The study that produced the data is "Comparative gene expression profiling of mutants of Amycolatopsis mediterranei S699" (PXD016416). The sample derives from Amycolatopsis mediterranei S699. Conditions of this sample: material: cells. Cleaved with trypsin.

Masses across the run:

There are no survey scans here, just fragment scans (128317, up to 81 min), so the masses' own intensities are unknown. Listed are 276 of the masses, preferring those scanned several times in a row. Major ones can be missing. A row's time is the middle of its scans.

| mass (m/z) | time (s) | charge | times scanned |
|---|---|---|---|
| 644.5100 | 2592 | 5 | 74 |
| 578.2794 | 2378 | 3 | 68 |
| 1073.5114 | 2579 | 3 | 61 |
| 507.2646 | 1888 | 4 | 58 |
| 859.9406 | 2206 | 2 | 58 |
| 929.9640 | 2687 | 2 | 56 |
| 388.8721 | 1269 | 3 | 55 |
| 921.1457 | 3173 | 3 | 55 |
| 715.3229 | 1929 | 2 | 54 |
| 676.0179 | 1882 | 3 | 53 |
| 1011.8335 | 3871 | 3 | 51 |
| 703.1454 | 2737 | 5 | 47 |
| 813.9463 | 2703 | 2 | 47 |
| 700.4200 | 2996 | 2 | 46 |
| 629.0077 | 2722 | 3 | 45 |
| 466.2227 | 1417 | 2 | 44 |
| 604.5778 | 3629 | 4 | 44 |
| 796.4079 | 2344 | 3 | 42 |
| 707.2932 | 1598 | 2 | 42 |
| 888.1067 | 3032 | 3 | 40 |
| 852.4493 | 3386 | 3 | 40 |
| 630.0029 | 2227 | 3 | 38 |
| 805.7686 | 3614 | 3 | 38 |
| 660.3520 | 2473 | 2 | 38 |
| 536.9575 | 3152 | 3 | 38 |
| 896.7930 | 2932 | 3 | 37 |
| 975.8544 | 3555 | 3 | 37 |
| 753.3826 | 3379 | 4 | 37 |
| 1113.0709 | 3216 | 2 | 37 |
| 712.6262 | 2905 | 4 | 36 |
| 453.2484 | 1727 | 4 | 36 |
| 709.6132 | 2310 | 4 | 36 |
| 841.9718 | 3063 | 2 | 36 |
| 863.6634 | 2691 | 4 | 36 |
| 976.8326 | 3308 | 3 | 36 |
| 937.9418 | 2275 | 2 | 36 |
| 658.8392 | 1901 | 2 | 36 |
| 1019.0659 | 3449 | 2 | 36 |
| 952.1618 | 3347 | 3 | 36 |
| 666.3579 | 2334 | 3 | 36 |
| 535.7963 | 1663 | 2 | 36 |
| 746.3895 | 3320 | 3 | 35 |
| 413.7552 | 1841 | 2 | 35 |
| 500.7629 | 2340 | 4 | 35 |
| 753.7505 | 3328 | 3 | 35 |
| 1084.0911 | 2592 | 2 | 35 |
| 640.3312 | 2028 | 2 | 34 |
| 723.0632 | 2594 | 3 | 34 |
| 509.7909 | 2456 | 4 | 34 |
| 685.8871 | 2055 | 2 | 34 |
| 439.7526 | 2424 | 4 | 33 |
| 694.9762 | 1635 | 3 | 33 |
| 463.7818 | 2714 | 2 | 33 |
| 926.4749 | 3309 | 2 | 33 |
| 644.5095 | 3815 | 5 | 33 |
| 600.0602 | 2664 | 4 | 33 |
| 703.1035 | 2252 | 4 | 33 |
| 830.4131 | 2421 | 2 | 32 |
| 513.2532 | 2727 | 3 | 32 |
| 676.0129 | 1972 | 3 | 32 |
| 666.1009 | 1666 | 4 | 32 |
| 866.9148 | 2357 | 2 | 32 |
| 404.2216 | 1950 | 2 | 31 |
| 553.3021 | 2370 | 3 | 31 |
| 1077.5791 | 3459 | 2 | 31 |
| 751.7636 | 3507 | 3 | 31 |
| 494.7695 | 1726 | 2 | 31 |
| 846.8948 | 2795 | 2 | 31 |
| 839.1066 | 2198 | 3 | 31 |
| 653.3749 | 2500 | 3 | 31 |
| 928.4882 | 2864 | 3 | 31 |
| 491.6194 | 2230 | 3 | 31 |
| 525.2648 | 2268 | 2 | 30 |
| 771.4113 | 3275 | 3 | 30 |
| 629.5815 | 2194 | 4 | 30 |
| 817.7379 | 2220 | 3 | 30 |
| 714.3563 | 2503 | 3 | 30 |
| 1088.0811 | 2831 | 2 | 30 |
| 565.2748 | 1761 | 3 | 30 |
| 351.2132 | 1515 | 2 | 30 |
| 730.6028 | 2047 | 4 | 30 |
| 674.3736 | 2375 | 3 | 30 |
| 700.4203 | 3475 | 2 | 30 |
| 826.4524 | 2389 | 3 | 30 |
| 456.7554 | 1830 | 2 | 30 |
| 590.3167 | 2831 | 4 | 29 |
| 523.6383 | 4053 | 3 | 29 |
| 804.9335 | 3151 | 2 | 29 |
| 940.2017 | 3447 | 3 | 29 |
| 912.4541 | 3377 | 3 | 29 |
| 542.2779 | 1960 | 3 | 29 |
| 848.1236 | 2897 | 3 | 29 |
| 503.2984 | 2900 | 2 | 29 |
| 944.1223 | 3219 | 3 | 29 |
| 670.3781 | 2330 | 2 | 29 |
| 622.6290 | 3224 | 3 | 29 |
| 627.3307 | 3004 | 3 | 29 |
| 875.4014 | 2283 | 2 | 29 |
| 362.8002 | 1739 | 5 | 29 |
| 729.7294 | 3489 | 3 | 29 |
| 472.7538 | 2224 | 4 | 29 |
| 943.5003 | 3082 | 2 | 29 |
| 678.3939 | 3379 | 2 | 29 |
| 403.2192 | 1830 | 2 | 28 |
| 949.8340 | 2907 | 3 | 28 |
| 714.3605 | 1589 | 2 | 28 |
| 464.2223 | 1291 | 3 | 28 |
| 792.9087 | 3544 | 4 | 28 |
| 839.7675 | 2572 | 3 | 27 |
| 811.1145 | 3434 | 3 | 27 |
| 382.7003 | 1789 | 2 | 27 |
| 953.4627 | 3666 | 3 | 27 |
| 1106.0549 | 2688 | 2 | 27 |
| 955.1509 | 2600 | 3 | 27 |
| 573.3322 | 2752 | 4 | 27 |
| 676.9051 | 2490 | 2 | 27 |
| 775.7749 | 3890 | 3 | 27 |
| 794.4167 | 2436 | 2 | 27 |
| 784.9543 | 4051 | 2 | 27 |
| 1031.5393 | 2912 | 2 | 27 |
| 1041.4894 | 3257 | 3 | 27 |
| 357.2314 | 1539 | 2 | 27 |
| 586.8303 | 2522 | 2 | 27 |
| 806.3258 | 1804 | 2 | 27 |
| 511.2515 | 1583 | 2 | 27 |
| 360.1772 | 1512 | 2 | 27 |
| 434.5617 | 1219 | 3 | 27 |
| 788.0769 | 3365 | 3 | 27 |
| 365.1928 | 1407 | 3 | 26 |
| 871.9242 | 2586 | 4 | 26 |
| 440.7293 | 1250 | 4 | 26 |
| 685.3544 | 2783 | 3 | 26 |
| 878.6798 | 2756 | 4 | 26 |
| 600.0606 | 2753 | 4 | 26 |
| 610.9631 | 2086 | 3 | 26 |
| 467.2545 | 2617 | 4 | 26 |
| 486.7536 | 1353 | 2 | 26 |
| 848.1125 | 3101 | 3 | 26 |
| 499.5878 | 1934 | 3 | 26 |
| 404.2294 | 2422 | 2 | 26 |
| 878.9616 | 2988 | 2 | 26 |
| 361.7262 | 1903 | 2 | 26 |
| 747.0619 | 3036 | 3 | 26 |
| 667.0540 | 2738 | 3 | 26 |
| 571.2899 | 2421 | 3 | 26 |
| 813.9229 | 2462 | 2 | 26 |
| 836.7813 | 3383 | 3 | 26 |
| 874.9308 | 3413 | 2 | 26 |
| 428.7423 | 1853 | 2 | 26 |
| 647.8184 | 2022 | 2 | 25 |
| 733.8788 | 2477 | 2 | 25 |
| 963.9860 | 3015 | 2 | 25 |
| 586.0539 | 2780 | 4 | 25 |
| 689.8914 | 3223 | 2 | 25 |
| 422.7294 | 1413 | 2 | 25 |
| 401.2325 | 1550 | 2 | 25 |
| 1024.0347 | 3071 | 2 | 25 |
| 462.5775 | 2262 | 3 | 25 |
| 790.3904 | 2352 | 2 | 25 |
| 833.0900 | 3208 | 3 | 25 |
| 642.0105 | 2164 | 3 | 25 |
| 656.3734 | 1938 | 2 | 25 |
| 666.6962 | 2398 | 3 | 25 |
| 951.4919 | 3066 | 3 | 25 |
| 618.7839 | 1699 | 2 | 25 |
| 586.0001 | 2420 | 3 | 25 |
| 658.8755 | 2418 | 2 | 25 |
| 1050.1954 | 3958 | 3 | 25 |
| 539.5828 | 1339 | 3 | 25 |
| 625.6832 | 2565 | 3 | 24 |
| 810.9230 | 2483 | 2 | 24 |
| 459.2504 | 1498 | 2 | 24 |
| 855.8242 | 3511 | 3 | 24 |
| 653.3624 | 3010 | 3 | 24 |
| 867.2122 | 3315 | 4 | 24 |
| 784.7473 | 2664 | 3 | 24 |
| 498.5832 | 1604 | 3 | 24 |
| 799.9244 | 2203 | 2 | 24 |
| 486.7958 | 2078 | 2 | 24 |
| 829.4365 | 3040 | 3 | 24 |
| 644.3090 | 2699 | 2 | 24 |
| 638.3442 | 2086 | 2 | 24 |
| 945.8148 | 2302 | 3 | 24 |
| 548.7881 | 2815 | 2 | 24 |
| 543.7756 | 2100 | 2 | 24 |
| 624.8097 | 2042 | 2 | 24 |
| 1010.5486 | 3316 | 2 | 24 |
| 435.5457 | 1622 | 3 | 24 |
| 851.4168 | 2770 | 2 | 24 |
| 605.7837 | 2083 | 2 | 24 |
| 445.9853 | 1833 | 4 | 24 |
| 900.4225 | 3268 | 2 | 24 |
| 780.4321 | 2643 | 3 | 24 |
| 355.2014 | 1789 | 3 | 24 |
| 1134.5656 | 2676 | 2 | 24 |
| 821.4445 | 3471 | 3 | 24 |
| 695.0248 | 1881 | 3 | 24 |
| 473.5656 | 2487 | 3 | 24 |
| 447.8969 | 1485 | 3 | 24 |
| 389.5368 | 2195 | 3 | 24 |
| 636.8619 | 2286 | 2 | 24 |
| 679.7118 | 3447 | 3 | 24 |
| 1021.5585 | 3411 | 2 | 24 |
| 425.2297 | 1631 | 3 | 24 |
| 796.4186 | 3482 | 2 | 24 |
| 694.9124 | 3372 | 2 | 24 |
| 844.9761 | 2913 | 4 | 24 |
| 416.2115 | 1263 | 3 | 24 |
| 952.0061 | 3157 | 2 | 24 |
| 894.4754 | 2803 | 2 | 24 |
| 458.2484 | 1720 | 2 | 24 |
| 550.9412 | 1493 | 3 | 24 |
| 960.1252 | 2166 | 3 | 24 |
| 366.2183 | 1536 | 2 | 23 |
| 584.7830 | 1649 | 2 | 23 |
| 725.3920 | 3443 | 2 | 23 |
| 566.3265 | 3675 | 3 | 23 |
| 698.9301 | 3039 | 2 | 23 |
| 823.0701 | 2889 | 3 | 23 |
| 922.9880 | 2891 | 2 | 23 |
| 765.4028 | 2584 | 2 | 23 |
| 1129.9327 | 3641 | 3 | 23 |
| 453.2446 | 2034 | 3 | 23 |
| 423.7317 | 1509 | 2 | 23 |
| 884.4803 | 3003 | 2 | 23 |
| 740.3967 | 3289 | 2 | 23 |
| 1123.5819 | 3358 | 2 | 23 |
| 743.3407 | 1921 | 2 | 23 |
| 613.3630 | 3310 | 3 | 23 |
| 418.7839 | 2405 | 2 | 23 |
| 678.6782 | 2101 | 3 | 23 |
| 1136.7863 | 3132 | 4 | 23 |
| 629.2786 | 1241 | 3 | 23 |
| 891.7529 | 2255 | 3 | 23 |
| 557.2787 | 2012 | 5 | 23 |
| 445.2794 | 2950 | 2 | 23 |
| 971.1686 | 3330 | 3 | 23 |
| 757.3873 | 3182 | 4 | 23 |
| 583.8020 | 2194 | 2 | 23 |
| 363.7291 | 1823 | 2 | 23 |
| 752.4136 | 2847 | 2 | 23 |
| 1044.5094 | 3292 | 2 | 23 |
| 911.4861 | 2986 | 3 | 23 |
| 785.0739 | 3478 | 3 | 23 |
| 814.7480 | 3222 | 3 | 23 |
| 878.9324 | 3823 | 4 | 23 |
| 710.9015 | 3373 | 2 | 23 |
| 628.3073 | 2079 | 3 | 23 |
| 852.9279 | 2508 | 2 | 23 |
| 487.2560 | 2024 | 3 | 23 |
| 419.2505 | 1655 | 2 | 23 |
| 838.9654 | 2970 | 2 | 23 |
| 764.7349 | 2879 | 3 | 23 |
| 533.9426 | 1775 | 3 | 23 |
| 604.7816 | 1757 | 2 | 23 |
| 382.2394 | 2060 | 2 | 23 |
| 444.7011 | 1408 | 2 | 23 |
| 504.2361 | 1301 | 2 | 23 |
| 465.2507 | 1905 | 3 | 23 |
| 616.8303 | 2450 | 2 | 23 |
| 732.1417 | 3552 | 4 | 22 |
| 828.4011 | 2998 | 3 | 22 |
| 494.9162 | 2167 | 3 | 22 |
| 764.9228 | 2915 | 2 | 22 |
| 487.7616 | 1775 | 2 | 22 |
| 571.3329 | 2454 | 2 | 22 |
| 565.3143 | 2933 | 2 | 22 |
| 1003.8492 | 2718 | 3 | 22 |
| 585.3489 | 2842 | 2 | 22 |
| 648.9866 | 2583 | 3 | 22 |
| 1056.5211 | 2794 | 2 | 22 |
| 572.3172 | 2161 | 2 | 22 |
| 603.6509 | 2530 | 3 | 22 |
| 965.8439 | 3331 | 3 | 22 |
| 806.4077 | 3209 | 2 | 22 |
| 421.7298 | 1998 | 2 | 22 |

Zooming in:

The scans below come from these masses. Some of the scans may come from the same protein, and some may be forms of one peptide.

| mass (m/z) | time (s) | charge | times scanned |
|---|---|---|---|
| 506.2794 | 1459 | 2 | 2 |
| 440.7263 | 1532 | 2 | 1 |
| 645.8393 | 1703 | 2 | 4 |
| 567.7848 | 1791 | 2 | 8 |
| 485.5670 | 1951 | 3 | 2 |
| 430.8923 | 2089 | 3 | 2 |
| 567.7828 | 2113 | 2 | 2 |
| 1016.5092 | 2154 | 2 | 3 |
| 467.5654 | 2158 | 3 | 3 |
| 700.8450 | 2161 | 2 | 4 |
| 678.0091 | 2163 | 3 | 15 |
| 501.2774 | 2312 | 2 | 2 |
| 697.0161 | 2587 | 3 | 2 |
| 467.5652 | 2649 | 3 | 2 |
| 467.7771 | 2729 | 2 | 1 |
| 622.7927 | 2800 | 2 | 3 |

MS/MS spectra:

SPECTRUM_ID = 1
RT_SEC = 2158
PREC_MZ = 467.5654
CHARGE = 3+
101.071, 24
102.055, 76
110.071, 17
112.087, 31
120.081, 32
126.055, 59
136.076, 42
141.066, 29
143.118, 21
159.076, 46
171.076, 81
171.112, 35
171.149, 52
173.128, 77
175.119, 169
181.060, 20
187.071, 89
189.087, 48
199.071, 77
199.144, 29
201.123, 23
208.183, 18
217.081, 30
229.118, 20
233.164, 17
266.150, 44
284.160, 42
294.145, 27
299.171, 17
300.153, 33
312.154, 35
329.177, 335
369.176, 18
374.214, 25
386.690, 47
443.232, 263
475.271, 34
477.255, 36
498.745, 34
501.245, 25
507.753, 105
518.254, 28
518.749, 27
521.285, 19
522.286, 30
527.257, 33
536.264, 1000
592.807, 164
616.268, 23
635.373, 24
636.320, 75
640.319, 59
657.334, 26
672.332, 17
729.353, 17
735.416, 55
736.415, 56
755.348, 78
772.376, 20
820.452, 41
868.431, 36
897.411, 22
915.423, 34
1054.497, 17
Annotation: y(1) 175.119 | y(4)++ 329.177 | y(5) 772.376 | y(5)++ 386.690 | y(6)++ 443.232 | y(7)++ 507.753 | y(8)++ 536.264 | y(9)++ 592.807 | y(10)++ 636.320 | b(2) 217.081 | y(3)-NH3 477.255 | y(4)-NH3 640.319 | y(5)-NH3 755.348 | y(6)-NH3 868.431 | y(7)-H2O++ 498.745 | y(8)-NH3 1054.497 | y(8)-H2O++ 527.257 | b(2)-H2O 199.071 | b(3)-H2O 312.154 | b(4)-H2O 369.176 | a(1) 102.055 | a(2) 189.087 | IG-CO internal 143.118 | GE-CO internal 159.076 | IG internal 171.112 | SI-CO internal 173.128 | GE internal 187.071 | SI internal 201.123 | LD internal 229.118 | IGE internal 300.153 | Imm-R-NH3 112.087 | Imm-Y 136.076
Rank 1: ESIGELDYYRR
Chance of being right: 99%
Runners-up: none close

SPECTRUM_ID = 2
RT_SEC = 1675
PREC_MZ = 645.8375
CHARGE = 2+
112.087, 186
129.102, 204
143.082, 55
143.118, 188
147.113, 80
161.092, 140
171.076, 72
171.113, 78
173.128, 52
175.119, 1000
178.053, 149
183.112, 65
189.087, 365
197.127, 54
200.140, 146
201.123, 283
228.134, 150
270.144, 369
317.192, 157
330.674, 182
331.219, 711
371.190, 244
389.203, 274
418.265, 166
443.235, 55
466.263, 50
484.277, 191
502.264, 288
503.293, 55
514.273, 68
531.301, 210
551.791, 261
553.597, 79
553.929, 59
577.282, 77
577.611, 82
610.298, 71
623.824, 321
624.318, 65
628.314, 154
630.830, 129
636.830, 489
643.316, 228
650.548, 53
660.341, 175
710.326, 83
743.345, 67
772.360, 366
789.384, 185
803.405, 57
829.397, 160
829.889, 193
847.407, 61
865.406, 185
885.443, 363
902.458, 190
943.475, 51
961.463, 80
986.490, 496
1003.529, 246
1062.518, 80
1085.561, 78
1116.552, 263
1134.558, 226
Annotation: y(1) 175.119 | y(2) 331.219 | y(4) 531.301 | y(5) 660.341 | y(5)++ 330.674 | y(6) 789.384 | y(8)++ 502.264 | y(9)++ 551.791 | b(2) 189.087 | b(4) 389.203 | b(10) 1116.552 | y(3)-NH3 443.235 | y(4)-NH3 514.273 | y(5)-NH3 643.316 | y(6)-NH3 772.360 | y(7)-NH3 885.443 | y(8)-NH3 986.490 | y(9)-NH3 1085.561 | b(2)-H2O 171.076 | b(3)-H2O 270.144 | b(4)-H2O 371.190 | b(5)-H2O 484.277 | a(2) 161.092 | prec-H2O++ 636.830 | TV-CO internal 173.128 | TV-H2O internal 183.112 | TV internal 201.123 | Imm-R-NH3 112.087
Rank 1: STVTLEEAERR
Chance of being right: 99%
Runners-up: none close

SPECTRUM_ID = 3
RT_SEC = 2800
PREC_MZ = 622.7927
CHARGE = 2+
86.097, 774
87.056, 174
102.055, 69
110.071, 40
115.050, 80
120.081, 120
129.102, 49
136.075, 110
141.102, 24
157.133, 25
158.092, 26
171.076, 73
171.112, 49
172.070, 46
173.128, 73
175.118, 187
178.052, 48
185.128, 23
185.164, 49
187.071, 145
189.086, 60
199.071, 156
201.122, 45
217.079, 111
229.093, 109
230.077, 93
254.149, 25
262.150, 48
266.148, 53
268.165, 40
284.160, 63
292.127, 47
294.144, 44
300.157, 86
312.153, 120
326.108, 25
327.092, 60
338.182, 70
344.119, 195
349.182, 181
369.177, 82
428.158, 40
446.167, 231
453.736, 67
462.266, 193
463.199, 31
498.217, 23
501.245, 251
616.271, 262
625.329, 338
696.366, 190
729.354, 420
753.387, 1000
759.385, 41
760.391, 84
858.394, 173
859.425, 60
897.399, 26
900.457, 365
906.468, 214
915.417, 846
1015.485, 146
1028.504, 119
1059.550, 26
Against scan 1, this peptide measures about 156.10 Da lighter. The peaks in common include scan 1's b(2) and y(1). Shifted by that mass: that scan's y(5) to 616.271 (y(4) here).
Annotation: y(1) 175.118 | y(2) 338.182 | y(3) 501.245 | y(4) 616.271 | y(5) 729.354 | y(6) 858.394 | y(7) 915.417 | y(8) 1028.504 | b(2) 217.079 | y(1)-NH3 158.092 | y(7)-H2O 897.399 | b(2)-H2O 199.071 | b(3)-H2O 312.153 | b(4)-H2O 369.177 | b(5)-H2O 498.217 | a(1) 102.055 | a(2) 189.086 | IG internal 171.112 | SI-CO internal 173.128 | GE internal 187.071 | SI internal 201.122 | IGE internal 300.157 | Imm-L/I 86.097 | Imm-Y 136.075
Rank 1: ESIGELDYYR
Chance of being right: 99%
Runners-up: none close
Likely interfering peptide: GGNDFGAYLSSR (2+, m/z 622.29): b(2) 115.050 | b(3) 229.093 | y(2) 262.150 | b(4) 344.119 | y(3) 349.182 | y(4) 462.266 | y(5) 625.329 | y(6) 696.366 | y(7) 753.387 | y(8) 900.457 | y(9) 1015.485

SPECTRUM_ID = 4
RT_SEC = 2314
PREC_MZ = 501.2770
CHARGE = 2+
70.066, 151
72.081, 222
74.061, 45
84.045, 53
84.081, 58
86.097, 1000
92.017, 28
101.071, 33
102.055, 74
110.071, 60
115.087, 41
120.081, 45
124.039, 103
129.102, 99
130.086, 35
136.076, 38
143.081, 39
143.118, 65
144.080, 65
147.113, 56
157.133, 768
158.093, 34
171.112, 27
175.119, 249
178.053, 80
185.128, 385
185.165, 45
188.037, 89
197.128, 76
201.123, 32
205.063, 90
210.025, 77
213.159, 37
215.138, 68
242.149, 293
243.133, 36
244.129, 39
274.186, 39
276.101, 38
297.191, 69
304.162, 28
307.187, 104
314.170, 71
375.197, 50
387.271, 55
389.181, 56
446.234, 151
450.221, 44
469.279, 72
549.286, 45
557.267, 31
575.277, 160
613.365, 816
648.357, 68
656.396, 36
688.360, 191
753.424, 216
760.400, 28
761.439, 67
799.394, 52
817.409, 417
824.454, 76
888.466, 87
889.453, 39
Annotation: y(1) 175.119 | y(2) 274.186 | y(3) 387.271 | y(5) 613.365 | y(5)++ 307.187 | y(6) 760.400 | y(8) 888.466 | b(2) 185.128 | b(3) 242.149 | b(4) 389.181 | y(1)-NH3 158.093 | y(7)-CH4SO 753.424 | a(2) 157.133 | prec-CH4SO++ 469.279 | IV-CO internal 185.165 | GM[Oxidation] internal 205.063 | IV internal 213.159 | EI-CO internal 215.138 | EI internal 243.133 | AGM[Oxidation] internal 276.101 | Imm-P 70.066 | Imm-V 72.081 | Imm-E-H2O 84.045 | Imm-L/I 86.097 | Imm-E 102.055
Rank 1: LAGM[Oxidation]PEIVR
Chance of being right: 99%
Runners-up: none close
Likely interfering peptide: AAVLVVTSDK (2+, m/z 501.79): b(2) 143.081 | y(1) 147.113 | y(4) 450.221 | y(5) 549.286 | y(6) 648.357 | y(7) 761.439

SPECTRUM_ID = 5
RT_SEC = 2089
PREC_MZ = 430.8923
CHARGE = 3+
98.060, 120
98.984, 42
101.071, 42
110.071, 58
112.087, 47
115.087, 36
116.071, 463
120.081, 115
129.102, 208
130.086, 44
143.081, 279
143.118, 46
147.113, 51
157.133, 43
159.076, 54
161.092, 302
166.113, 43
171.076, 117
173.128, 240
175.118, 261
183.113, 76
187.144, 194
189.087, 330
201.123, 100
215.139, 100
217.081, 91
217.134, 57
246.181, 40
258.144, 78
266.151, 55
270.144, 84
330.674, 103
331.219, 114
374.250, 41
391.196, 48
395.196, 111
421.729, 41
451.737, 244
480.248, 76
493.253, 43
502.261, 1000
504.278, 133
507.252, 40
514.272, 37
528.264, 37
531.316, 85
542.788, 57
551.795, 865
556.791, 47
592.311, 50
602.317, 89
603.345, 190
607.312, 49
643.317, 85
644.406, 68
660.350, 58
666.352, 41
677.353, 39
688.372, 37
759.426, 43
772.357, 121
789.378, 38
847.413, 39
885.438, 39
Same neutral mass as scan 2, at another charge, but 7 min later. Shared peaks include scan 2's b(2), y(1), y(2), y(5)++, y(6), y(8)++ and y(9)++.
Annotation: y(1) 175.118 | y(2) 331.219 | y(2)++ 166.113 | y(4)++ 266.151 | y(5)++ 330.674 | y(6) 789.378 | y(6)++ 395.196 | y(7)++ 451.737 | y(8)++ 502.261 | y(9)++ 551.795 | y(10)++ 602.317 | b(2) 189.087 | y(4)-NH3 514.272 | y(5)-NH3 643.317 | y(6)-NH3 772.357 | y(7)-NH3 885.438 | y(8)-H2O++ 493.253 | y(9)-H2O++ 542.788 | b(2)-H2O 171.076 | b(3)-H2O 270.144 | a(2) 161.092 | TV-CO internal 173.128 | TV-H2O internal 183.113 | TL-CO internal 187.144 | TV internal 201.123 | TL internal 215.139 | Imm-R-NH3 112.087
Rank 1: STVTLEEAERR
Chance of being right: 99%
Runners-up: none close

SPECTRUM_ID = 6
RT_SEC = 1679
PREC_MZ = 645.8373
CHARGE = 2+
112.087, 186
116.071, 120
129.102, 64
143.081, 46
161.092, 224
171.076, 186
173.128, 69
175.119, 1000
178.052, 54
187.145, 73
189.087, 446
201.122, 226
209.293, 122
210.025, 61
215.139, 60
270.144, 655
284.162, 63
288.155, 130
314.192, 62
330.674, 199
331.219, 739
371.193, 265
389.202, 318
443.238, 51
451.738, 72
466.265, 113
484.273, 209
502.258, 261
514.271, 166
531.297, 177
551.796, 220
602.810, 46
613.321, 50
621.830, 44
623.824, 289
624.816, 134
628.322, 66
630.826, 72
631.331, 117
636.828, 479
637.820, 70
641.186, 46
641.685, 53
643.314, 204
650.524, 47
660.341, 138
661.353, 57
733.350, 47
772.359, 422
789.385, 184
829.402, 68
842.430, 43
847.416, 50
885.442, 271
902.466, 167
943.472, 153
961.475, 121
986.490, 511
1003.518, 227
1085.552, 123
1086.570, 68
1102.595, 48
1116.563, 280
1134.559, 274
Same precursor as scan 2 and at about the same time. Recurring here: scan 2's y(1), y(2), y(4), y(5), y(5)++, y(6), y(8)++ and y(9)++.
Annotation: y(1) 175.119 | y(2) 331.219 | y(4) 531.297 | y(5) 660.341 | y(5)++ 330.674 | y(6) 789.385 | y(7) 902.466 | y(7)++ 451.738 | y(8) 1003.518 | y(8)++ 502.258 | y(9)++ 551.796 | b(2) 189.087 | b(3) 288.155 | b(4) 389.202 | b(6) 631.331 | y(2)-NH3 314.192 | y(3)-NH3 443.238 | y(4)-NH3 514.271 | y(5)-NH3 643.314 | y(6)-NH3 772.359 | y(7)-NH3 885.442 | y(8)-NH3 986.490 | y(9)-NH3 1085.552 | b(2)-H2O 171.076 | b(3)-H2O 270.144 | b(4)-H2O 371.193 | b(5)-H2O 484.273 | b(6)-H2O 613.321 | a(2) 161.092 | prec-H2O++ 636.828 | TV-CO internal 173.128 | TL-CO internal 187.145 | TV internal 201.122 | TL internal 215.139 | Imm-R-NH3 112.087
Rank 1: STVTLEEAERR
Chance of being right: 99%
Runners-up: none close

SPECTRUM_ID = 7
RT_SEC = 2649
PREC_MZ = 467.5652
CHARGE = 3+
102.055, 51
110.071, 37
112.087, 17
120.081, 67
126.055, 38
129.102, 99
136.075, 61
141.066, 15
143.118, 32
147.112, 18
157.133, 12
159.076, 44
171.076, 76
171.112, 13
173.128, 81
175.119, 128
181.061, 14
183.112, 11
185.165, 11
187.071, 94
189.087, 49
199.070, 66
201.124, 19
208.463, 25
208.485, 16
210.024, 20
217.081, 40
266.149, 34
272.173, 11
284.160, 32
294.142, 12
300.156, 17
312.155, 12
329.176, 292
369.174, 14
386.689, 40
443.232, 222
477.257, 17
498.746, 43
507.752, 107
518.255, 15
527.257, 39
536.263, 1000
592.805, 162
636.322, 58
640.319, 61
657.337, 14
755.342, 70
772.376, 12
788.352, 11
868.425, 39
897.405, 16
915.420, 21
The same precursor as scan 1, but 8 min later. Shared peaks include that scan's y(4)++, y(5), y(5)++, y(6)++, y(7)++, y(8)++, y(9)++ and y(10)++.
Annotation: y(1) 175.119 | y(4)++ 329.176 | y(5) 772.376 | y(5)++ 386.689 | y(6)++ 443.232 | y(7)++ 507.752 | y(8)++ 536.263 | y(9)++ 592.805 | y(10)++ 636.322 | b(2) 217.081 | y(3)-NH3 477.257 | y(4)-NH3 640.319 | y(5)-NH3 755.342 | y(6)-NH3 868.425 | y(7)-H2O++ 498.746 | y(8)-H2O++ 527.257 | b(2)-H2O 199.070 | b(3)-H2O 312.155 | b(4)-H2O 369.174 | a(1) 102.055 | a(2) 189.087 | IG-CO internal 143.118 | GE-CO internal 159.076 | IG internal 171.112 | SI-CO internal 173.128 | SI-H2O internal 183.112 | GE internal 187.071 | SI internal 201.124 | IGE internal 300.156 | Imm-R-NH3 112.087 | Imm-Y 136.075
Rank 1: ESIGELDYYRR
Chance of being right: 99%
Runners-up: none close

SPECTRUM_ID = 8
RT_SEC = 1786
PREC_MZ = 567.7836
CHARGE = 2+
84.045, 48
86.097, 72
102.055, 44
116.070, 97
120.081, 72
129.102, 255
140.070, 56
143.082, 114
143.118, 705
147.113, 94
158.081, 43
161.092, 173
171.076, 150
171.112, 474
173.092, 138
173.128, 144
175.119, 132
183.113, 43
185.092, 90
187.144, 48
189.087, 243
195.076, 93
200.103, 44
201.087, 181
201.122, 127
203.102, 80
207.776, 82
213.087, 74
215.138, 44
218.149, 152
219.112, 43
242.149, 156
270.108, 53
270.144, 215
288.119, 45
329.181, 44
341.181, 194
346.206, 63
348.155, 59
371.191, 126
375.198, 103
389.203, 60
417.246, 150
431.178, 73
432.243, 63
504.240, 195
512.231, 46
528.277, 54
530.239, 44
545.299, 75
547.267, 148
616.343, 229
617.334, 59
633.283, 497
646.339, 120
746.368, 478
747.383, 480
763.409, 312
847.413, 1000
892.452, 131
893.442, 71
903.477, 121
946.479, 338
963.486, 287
Relative to scan 5, this peptide measures about 156.10 Da lighter. Recurring here: that scan's b(2) and y(1). Moved by the same mass: scan 5's y(6) to 633.283 (y(5) here).
Annotation: y(1) 175.119 | y(3) 375.198 | y(4) 504.240 | y(5) 633.283 | y(6) 746.368 | y(7) 847.413 | y(8) 946.479 | b(2) 189.087 | b(4) 389.203 | b(2)-H2O 171.076 | b(3)-H2O 270.144 | b(4)-H2O 371.191 | a(2) 161.092 | Imm-E-H2O 84.045 | Imm-L/I 86.097 | Imm-E 102.055
Rank 1: STVTLEEAER
Chance of being right: 99%
Runners-up: none close
Likely interfering peptide: AVAEFAQAQAK (2+, m/z 567.30): y(1) 147.113 | b(2) 171.112 | y(2) 218.149 | b(3) 242.149 | y(3) 346.206 | y(4) 417.246 | y(5) 545.299 | y(6) 616.343 | y(7) 763.409 | y(8) 892.452 | y(9) 963.486

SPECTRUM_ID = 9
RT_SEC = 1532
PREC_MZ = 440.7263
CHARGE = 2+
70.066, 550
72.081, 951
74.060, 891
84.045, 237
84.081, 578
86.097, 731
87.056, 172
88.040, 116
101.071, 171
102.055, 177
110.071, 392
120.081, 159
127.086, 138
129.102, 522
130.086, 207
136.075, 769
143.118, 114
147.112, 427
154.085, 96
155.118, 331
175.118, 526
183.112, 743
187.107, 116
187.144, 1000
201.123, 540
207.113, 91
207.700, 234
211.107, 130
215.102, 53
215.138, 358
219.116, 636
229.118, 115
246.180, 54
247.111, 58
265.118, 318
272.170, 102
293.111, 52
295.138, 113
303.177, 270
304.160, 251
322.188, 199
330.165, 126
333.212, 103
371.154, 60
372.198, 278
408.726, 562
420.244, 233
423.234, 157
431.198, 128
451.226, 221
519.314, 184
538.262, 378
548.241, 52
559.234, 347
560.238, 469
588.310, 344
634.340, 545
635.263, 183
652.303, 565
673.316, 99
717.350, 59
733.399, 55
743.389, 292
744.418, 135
Annotation: y(1) 147.112 | y(2) 246.180 | y(3) 333.212 | y(4) 420.244 | y(5) 519.314 | y(6) 634.340 | y(7) 733.399 | b(2) 247.111 | b(5) 548.241 | b(6) 635.263 | y(1)-H2O 129.102 | y(1)-NH3 130.086 | b(2)-CH4SO 183.112 | a(2) 219.116 | prec-CH4SO++ 408.726 | Imm-V 72.081 | Imm-K-NH3 84.081 | Imm-D 88.040
Rank 1: M[Oxidation]VDVSSVK
Chance of being right: 99%
Runners-up: none close

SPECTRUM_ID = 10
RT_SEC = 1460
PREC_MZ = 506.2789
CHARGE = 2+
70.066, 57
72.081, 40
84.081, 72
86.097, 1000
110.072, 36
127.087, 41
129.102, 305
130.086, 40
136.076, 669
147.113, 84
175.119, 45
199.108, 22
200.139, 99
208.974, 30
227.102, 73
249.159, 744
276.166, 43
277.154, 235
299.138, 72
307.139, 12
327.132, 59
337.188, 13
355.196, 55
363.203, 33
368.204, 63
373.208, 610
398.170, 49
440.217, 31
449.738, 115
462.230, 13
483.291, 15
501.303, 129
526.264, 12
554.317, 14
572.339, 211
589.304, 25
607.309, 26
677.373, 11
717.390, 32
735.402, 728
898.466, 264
Annotation: y(1) 147.113 | y(3) 373.208 | y(4) 501.303 | y(5) 572.339 | y(6) 735.402 | y(6)++ 368.204 | y(7) 898.466 | y(7)++ 449.738 | b(2) 277.154 | b(3) 440.217 | y(1)-H2O 129.102 | y(1)-NH3 130.086 | y(3)-H2O 355.196 | y(4)-H2O 483.291 | y(6)-H2O 717.390 | a(2) 249.159 | PE-CO internal 199.108 | AK internal 200.139 | PE internal 227.102 | YY-CO internal 299.138 | YY internal 327.132 | YAK internal 363.203 | YYA internal 398.170 | YYAK internal 526.264 | Imm-P 70.066 | Imm-K-NH3 84.081 | Imm-L/I 86.097 | Imm-Y 136.076
Rank 1: IYYAKPEK
Chance of being right: 99%
Runners-up: none close

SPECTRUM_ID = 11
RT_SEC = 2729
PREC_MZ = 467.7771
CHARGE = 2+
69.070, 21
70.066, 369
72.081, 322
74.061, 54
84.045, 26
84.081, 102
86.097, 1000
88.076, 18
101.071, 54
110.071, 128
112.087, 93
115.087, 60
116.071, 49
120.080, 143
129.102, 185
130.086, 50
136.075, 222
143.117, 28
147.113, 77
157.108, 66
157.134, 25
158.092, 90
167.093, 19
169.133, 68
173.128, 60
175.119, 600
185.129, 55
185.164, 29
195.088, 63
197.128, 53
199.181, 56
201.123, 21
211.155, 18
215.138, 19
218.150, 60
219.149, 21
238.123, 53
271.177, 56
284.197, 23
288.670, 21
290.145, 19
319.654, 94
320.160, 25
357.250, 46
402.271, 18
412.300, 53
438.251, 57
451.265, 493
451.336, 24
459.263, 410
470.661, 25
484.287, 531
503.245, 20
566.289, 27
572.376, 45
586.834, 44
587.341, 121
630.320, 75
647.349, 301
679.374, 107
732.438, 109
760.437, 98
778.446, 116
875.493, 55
Annotation: y(1) 175.119 | y(3) 451.265 | y(4) 566.289 | y(5) 679.374 | y(6) 778.446 | b(4) 484.287 | b(5) 647.349 | b(6) 760.437 | y(1)-H2O 157.108 | y(1)-NH3 158.092 | y(2)-NH3 271.177 | b(5)-NH3 630.320 | a(6) 732.438 | prec-NH3++ 459.263 | Imm-V 72.081 | Imm-L/I 86.097 | Imm-R-NH3 112.087 | Imm-Y 136.075
Rank 1: RVLDYIR
Chance of being right: 99%
Runners-up: none close

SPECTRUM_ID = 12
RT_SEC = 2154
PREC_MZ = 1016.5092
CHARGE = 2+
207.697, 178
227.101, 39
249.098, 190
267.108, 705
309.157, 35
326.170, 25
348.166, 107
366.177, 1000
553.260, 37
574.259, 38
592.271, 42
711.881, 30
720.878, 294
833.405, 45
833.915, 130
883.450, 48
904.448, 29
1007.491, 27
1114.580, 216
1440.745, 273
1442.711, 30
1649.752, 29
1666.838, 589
Annotation: y(8) 833.405 | y(9) 904.448 | y(11) 1114.580 | y(15) 1440.745 | y(15)++ 720.878 | y(17) 1666.838 | y(17)++ 833.915 | y(18)++ 883.450 | b(2) 267.108 | b(3) 366.177 | b(5) 592.271 | y(15)-H2O++ 711.881 | b(2)-H2O 249.098 | b(3)-H2O 348.166 | b(5)-H2O 574.259 | prec-H2O++ 1007.491 | PE internal 227.101 | VPE internal 326.170 | PEPGTA internal 553.260
Rank 1: EHVPEPGTAPLAGNSIATDR
Chance of being right: 90%
Runners-up: none close

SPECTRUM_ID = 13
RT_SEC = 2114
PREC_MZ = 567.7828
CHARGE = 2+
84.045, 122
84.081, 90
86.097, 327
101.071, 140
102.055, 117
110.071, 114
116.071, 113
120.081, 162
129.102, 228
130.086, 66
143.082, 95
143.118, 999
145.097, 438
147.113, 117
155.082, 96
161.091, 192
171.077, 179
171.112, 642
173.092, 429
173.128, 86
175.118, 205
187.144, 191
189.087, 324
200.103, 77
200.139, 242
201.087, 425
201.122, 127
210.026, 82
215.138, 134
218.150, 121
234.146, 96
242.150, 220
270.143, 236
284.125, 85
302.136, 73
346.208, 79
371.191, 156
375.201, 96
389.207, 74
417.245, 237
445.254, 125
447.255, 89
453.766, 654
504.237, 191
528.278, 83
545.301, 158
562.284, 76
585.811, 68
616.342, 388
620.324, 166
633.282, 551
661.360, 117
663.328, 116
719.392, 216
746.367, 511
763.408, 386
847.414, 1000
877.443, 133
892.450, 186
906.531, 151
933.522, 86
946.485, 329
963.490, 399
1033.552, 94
The same precursor as scan 8, but 5 min later. Recurring here: scan 8's b(4), y(1), y(3), y(4), y(5), y(6), y(7) and y(8).
Annotation: y(1) 175.118 | y(3) 375.201 | y(4) 504.237 | y(5) 633.282 | y(6) 746.367 | y(7) 847.414 | y(8) 946.485 | b(2) 189.087 | b(4) 389.207 | b(2)-H2O 171.077 | b(3)-H2O 270.143 | b(4)-H2O 371.191 | a(2) 161.091 | Imm-E-H2O 84.045 | Imm-L/I 86.097 | Imm-E 102.055
Rank 1: STVTLEEAER
Chance of being right: 90%
Runners-up: none close
Likely interfering peptide: AVAEFAQAQAK (2+, m/z 567.30): y(1) 147.113 | b(2) 171.112 | y(2) 218.150 | b(3) 242.150 | y(3) 346.208 | y(4) 417.245 | y(5) 545.301 | y(6) 616.342 | y(7) 763.408 | y(8) 892.450 | y(9) 963.490

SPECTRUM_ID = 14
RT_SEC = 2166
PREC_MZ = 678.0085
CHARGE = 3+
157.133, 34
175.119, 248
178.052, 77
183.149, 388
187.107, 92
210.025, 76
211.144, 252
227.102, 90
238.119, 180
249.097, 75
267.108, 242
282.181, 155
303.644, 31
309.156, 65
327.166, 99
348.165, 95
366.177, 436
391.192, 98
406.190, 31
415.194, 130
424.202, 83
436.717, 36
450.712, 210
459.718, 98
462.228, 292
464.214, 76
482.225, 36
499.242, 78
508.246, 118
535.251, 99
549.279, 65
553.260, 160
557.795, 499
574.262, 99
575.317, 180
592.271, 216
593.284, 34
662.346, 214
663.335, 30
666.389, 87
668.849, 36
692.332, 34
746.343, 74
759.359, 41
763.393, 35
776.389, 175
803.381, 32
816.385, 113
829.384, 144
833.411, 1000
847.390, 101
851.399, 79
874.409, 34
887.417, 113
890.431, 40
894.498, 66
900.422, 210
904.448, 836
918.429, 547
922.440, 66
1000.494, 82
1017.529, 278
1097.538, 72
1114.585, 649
Same neutral mass as scan 12, at another charge and at about the same time. Recurring here: scan 12's b(2), b(3), b(5), y(8), y(9) and y(11).
Annotation: y(1) 175.119 | y(3) 391.192 | y(4) 462.228 | y(5) 575.317 | y(6) 662.346 | y(7) 776.389 | y(8) 833.411 | y(9) 904.448 | y(10) 1017.529 | y(11) 1114.585 | y(11)++ 557.795 | b(2) 267.108 | b(3) 366.177 | b(5) 592.271 | b(7) 746.343 | b(8) 847.390 | b(8)++ 424.202 | b(9) 918.429 | b(9)++ 459.718 | b(10)++ 508.246 | y(7)-NH3 759.359 | y(8)-NH3 816.385 | y(9)-NH3 887.417 | y(10)-NH3 1000.494 | y(11)-NH3++ 549.279 | b(2)-H2O 249.097 | b(3)-H2O 348.165 | b(5)-H2O 574.262 | b(8)-H2O 829.384 | b(8)-H2O++ 415.194 | b(9)-H2O 900.422 | b(9)-H2O++ 450.712 | b(10)-H2O++ 499.242 | a(9) 890.431 | PL-CO internal 183.149 | PL internal 211.144 | PE internal 227.102 | APL internal 282.181 | PGTA internal 327.166 | PEPGT internal 482.225 | PEPGTA internal 553.260
Rank 1: EHVPEPGTAPLAGNSIATDR
Chance of being right: 99%
Runners-up: none close

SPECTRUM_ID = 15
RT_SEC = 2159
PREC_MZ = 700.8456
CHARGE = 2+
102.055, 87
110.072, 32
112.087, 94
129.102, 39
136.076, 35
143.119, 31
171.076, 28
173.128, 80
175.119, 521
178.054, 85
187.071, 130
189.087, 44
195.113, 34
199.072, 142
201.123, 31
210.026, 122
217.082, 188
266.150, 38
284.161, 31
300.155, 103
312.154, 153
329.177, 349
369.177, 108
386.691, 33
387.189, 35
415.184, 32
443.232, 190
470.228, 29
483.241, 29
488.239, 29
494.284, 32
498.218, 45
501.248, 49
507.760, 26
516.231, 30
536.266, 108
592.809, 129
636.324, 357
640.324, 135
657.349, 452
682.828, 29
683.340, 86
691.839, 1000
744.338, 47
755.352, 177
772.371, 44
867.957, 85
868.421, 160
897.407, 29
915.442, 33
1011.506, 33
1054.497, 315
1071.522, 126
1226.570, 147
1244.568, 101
The same neutral mass as scan 1, in a different charge state and at about the same time. Shared peaks include that scan's y(1), y(5), y(5)++, y(6)++, y(7)++, y(8)++, y(9)++ and y(10)++.
Annotation: y(1) 175.119 | y(3) 494.284 | y(4) 657.349 | y(5) 772.371 | y(5)++ 386.691 | y(6)++ 443.232 | y(7)++ 507.760 | y(8) 1071.522 | y(8)++ 536.266 | y(9)++ 592.809 | y(10)++ 636.324 | b(2) 217.082 | b(4) 387.189 | b(5) 516.231 | b(7) 744.338 | b(10) 1226.570 | y(4)-NH3 640.324 | y(5)-NH3 755.352 | y(8)-NH3 1054.497 | b(2)-H2O 199.072 | b(3)-H2O 312.154 | b(4)-H2O 369.177 | b(5)-H2O 498.218 | a(1) 102.055 | a(2) 189.087 | a(5) 488.239 | prec-H2O++ 691.839 | SI-CO internal 173.128 | GE internal 187.071 | SI internal 201.123 | IGE internal 300.155 | GELD internal 415.184 | Imm-R-NH3 112.087 | Imm-Y 136.076
Rank 1: ESIGELDYYRR
Chance of being right: 99%
Runners-up: none close

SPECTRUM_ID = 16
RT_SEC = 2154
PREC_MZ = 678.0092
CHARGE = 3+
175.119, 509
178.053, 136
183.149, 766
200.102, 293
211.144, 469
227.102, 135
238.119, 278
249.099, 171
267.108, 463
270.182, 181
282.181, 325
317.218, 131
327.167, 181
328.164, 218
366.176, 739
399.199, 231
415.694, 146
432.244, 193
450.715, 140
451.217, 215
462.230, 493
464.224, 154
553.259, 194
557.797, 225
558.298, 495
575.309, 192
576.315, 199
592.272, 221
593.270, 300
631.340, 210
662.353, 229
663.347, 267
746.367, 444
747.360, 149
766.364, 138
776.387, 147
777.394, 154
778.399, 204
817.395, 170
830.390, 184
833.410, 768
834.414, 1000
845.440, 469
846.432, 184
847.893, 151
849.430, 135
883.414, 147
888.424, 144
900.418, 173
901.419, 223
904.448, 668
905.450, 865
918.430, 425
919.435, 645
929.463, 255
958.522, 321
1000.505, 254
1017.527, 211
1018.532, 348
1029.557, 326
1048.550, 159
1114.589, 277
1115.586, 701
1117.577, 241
The same neutral mass as scan 12, at another charge and at about the same time. The peaks in common include that scan's b(2), b(3), b(5), y(8), y(9) and y(11).
Annotation: y(1) 175.119 | y(4) 462.230 | y(5) 575.309 | y(6) 662.353 | y(7) 776.387 | y(8) 833.410 | y(9) 904.448 | y(10) 1017.527 | y(11) 1114.589 | y(11)++ 557.797 | b(2) 267.108 | b(3) 366.176 | b(5) 592.272 | b(9) 918.430 | b(19)++ 929.463 | y(10)-NH3 1000.505 | y(14)-H2O++ 663.347 | b(2)-H2O 249.099 | b(9)-H2O 900.418 | b(9)-H2O++ 450.715 | b(16)-NH3++ 777.394 | APL internal 282.181 | PGTA internal 327.167 | PEPGTA internal 553.259
Rank 1: EHVPEPGTAPLAGNSIATDR
Chance of being right: 99%
Runners-up: none close

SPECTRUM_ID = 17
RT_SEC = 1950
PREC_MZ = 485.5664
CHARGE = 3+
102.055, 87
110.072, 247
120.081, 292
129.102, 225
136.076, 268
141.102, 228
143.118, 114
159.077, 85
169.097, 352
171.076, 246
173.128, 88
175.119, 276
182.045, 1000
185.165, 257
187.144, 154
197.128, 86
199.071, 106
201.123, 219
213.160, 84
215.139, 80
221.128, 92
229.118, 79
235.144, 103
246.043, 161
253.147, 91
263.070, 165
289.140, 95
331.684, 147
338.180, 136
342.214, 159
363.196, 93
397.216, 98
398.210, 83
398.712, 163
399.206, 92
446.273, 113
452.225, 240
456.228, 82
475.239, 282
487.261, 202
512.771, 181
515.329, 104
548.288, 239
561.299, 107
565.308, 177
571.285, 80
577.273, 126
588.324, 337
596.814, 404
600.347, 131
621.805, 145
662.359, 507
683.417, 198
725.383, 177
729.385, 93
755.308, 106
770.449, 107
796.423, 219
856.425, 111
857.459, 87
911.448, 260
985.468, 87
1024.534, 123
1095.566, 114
Annotation: y(1) 175.119 | y(2) 338.180 | y(3) 475.239 | y(4) 588.324 | y(5) 725.383 | y(5)++ 363.196 | y(6) 796.423 | y(6)++ 398.712 | y(7) 911.448 | y(7)++ 456.228 | y(8) 1024.534 | y(8)++ 512.771 | y(9) 1095.566 | y(9)++ 548.288 | y(10)++ 596.814 | y(10)+++ 398.210 | b(2) 263.070 | b(2)-CH4SO 199.071 | Imm-H 110.072 | Imm-Y 136.076
Rank 1: DM[Oxidation]PALDAHLHYR
Chance of being right: 99%
Runners-up: none close

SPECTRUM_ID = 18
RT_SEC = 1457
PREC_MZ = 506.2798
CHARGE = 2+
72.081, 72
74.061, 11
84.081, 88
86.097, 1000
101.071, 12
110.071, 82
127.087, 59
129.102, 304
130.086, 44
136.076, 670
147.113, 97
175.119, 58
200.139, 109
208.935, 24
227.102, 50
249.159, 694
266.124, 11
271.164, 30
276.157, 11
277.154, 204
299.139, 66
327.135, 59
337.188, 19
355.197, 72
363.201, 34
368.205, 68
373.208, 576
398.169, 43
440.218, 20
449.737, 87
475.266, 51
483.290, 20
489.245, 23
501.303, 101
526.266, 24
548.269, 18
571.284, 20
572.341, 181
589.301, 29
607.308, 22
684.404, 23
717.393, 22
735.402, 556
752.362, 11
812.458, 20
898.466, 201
Same precursor as scan 10 and at about the same time. The peaks in common include scan 10's y(1), y(3), y(4), y(5), y(6), y(6)++, y(7) and y(7)++.
Annotation: y(1) 147.113 | y(2) 276.157 | y(3) 373.208 | y(4) 501.303 | y(5) 572.341 | y(6) 735.402 | y(6)++ 368.205 | y(7) 898.466 | y(7)++ 449.737 | b(2) 277.154 | b(3) 440.218 | y(1)-H2O 129.102 | y(1)-NH3 130.086 | y(3)-H2O 355.197 | y(4)-H2O 483.290 | y(6)-H2O 717.393 | a(2) 249.159 | AK internal 200.139 | PE internal 227.102 | YY-CO internal 299.139 | YY internal 327.135 | YAK internal 363.201 | YYA internal 398.169 | YYAK internal 526.266 | Imm-K-NH3 84.081 | Imm-L/I 86.097 | Imm-Y 136.076
Rank 1: IYYAKPEK
Chance of being right: 99%
Runners-up: none close

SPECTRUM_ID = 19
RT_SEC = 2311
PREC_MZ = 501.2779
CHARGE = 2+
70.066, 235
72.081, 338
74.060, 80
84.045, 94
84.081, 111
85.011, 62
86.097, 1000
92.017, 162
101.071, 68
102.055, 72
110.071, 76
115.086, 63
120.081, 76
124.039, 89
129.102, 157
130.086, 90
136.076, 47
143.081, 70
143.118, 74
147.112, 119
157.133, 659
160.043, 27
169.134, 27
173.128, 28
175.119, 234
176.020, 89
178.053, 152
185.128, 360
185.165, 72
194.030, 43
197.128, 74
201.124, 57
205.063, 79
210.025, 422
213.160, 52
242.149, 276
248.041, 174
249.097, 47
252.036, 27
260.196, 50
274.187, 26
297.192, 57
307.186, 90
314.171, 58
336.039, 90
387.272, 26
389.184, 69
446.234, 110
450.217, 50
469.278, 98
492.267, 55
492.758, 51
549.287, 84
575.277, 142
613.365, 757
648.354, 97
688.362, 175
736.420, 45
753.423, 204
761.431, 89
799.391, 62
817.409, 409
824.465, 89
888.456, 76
The same precursor as scan 4 and at about the same time. Shared peaks include scan 4's b(3), b(4), y(1), y(2), y(3), y(5), y(5)++ and y(8).
Annotation: y(1) 175.119 | y(2) 274.187 | y(3) 387.272 | y(5) 613.365 | y(5)++ 307.186 | y(8) 888.456 | b(2) 185.128 | b(3) 242.149 | b(4) 389.184 | y(7)-CH4SO 753.423 | y(8)-CH4SO 824.465 | a(2) 157.133 | prec-CH4SO++ 469.278 | prec-H2O++ 492.267 | prec-NH3++ 492.758 | IV-CO internal 185.165 | GM[Oxidation] internal 205.063 | IV internal 213.160 | Imm-P 70.066 | Imm-V 72.081 | Imm-E-H2O 84.045 | Imm-L/I 86.097 | Imm-E 102.055
Rank 1: LAGM[Oxidation]PEIVR
Chance of being right: 99%
Runners-up: none close

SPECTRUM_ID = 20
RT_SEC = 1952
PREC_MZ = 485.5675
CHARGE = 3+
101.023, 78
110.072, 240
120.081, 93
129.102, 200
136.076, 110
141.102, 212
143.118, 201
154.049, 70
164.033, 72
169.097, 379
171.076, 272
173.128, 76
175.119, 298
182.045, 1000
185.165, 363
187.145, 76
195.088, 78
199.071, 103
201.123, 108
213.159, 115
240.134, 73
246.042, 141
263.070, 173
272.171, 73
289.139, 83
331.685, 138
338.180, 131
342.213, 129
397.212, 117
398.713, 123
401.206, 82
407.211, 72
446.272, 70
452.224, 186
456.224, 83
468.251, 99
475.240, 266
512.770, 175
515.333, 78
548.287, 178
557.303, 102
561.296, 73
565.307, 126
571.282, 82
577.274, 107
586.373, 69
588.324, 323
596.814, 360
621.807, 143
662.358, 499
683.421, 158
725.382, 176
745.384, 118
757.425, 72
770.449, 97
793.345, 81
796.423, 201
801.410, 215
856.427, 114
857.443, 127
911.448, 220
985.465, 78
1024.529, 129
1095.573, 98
The same precursor as scan 17 and at about the same time. The peaks in common include scan 17's y(6)++, y(7), y(7)++, y(8), y(8)++, y(9), y(9)++ and y(10)++.
Annotation: y(1) 175.119 | y(2) 338.180 | y(3) 475.240 | y(4) 588.324 | y(5) 725.382 | y(6) 796.423 | y(6)++ 398.713 | y(7) 911.448 | y(7)++ 456.224 | y(8) 1024.529 | y(8)++ 512.770 | y(9) 1095.573 | y(9)++ 548.287 | y(10)++ 596.814 | b(2) 263.070 | b(2)-CH4SO 199.071 | Imm-H 110.072 | Imm-Y 136.076
Rank 1: DM[Oxidation]PALDAHLHYR
Chance of being right: 99%
Runners-up: none close

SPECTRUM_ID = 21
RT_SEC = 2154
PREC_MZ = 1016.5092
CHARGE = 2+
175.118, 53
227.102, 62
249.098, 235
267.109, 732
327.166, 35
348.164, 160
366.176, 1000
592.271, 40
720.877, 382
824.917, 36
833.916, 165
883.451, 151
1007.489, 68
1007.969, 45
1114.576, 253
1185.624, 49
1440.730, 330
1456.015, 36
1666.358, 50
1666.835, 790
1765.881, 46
Same precursor as scan 12 and at about the same time. Shared peaks include scan 12's b(3), b(5), y(11), y(15), y(15)++, y(17), y(17)++ and y(18)++.
Annotation: y(1) 175.118 | y(11) 1114.576 | y(12) 1185.624 | y(15) 1440.730 | y(15)++ 720.877 | y(17) 1666.835 | y(17)++ 833.916 | y(18) 1765.881 | y(18)++ 883.451 | b(2) 267.109 | b(3) 366.176 | b(5) 592.271 | y(17)-H2O++ 824.917 | b(2)-H2O 249.098 | b(3)-H2O 348.164 | prec-H2O++ 1007.489 | PE internal 227.102 | PGTA internal 327.166
Rank 1: EHVPEPGTAPLAGNSIATDR
Chance of being right: 90%
Runners-up: none close

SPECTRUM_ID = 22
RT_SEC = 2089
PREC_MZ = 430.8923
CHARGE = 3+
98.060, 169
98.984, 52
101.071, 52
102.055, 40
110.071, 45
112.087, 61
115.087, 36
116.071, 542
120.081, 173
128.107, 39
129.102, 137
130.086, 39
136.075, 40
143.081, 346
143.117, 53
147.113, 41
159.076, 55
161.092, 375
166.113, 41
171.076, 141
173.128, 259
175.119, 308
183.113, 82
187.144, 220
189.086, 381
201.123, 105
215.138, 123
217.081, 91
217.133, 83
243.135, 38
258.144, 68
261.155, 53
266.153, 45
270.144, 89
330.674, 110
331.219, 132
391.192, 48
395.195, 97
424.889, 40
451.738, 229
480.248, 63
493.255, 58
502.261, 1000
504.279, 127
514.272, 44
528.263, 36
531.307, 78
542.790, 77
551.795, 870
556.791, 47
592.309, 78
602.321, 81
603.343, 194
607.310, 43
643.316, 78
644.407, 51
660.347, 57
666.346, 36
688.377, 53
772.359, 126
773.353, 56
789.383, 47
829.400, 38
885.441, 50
Same precursor as scan 5 and at about the same time. Recurring here: scan 5's y(4)++, y(5)++, y(6), y(6)++, y(7)++, y(8)++, y(9)++ and y(10)++.
Annotation: y(1) 175.119 | y(2) 331.219 | y(2)++ 166.113 | y(4)++ 266.153 | y(5) 660.347 | y(5)++ 330.674 | y(6) 789.383 | y(6)++ 395.195 | y(7)++ 451.738 | y(8)++ 502.261 | y(9)++ 551.795 | y(10)++ 602.321 | b(2) 189.086 | y(4)-NH3 514.272 | y(5)-NH3 643.316 | y(6)-NH3 772.359 | y(7)-NH3 885.441 | y(8)-H2O++ 493.255 | y(9)-H2O++ 542.790 | b(2)-H2O 171.076 | b(3)-H2O 270.144 | a(2) 161.092 | prec-H2O+++ 424.889 | TV-CO internal 173.128 | TV-H2O internal 183.113 | TL-CO internal 187.144 | TV internal 201.123 | TL internal 215.138 | LE internal 243.135 | Imm-E 102.055 | Imm-R-NH3 112.087
Rank 1: STVTLEEAERR
Chance of being right: 99%
Runners-up: none close

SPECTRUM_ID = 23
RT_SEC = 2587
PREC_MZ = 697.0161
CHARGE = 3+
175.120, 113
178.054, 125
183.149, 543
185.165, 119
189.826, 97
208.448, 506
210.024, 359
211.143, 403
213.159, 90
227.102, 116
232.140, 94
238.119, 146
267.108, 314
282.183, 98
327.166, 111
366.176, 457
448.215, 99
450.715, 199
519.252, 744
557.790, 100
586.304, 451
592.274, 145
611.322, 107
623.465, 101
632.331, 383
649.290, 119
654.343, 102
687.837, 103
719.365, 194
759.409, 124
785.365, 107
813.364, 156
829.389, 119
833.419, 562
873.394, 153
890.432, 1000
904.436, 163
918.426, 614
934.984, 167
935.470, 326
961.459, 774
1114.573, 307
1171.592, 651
Compared with scan 16, this peptide measures about 57.02 Da heavier. Shared peaks include that scan's b(2), b(3), b(5), b(9) and y(1). Moved by the same mass: that scan's y(4) to 519.252, y(5) to 632.331, y(6) to 719.365, y(7) to 833.419, y(8) to 890.432.
Annotation: y(1) 175.120 | y(3) 448.215 | y(4) 519.252 | y(5) 632.331 | y(6) 719.365 | y(7) 833.419 | y(8) 890.432 | y(9) 961.459 | y(11) 1171.592 | y(11)++ 586.304 | b(2) 267.108 | b(3) 366.176 | b(5) 592.274 | b(9) 918.426 | y(8)-NH3 873.394 | b(8)-H2O 829.389 | b(9)-H2O++ 450.715 | PL-CO internal 183.149 | PL internal 211.143 | PE internal 227.102 | APL internal 282.183 | PGTA internal 327.166
Rank 1: EHVPEPGTAPLAGNSIATD[Carbamidomethyl]R
Chance of being right: 70%
Runners-up: none close

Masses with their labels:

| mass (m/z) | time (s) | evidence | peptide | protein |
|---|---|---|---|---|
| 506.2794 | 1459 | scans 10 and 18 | IYYAKPEK | Oligoribonuclease (A0A9R0P3T5) |
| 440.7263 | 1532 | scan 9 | M[Oxidation]VDVSSVK | Oligoribonuclease (A0A9R0P3T5) |
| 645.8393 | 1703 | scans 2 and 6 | STVTLEEAERR | Oligoribonuclease (A0A9R0P3T5) |
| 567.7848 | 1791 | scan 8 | STVTLEEAER | Oligoribonuclease (A0A9R0P3T5) |
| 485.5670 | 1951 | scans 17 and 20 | DM[Oxidation]PALDAHLHYR | Oligoribonuclease (A0A9R0P3T5) |
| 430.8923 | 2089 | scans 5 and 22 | STVTLEEAERR | Oligoribonuclease (A0A9R0P3T5) |
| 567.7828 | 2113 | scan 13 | STVTLEEAER | Oligoribonuclease (A0A9R0P3T5) |
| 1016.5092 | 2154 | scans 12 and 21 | EHVPEPGTAPLAGNSIATDR | Oligoribonuclease (A0A9R0P3T5) |
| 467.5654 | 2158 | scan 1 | ESIGELDYYRR | Oligoribonuclease (A0A9R0P3T5) |
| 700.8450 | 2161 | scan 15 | ESIGELDYYRR | Oligoribonuclease (A0A9R0P3T5) |
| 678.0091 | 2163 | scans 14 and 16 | EHVPEPGTAPLAGNSIATDR | Oligoribonuclease (A0A9R0P3T5) |
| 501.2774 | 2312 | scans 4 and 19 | LAGM[Oxidation]PEIVR | Oligoribonuclease (A0A9R0P3T5) |
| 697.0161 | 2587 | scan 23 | EHVPEPGTAPLAGNSIATD[Carbamidomethyl]R (uncertain) | Oligoribonuclease (A0A9R0P3T5), if the peptide is right |
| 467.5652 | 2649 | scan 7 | ESIGELDYYRR | Oligoribonuclease (A0A9R0P3T5) |
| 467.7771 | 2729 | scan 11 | RVLDYIR | Oligoribonuclease (A0A9R0P3T5) |
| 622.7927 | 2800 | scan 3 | ESIGELDYYR | Oligoribonuclease (A0A9R0P3T5) |

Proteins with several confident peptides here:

- Scans 1, 2, 3, 4, 5, 6, 7, 8, 9, 10, 11, 12, 13, 14, 15, 16, 17, 18, 19, 20, 21 and 22: 10 peptides of Oligoribonuclease (RAM_36335, A0A9R0P3T5). These scans cover residues 41-49, 64-100, 106-125, 135-142 and 154-164 of its 191 residues. Scan 23 may belong here too.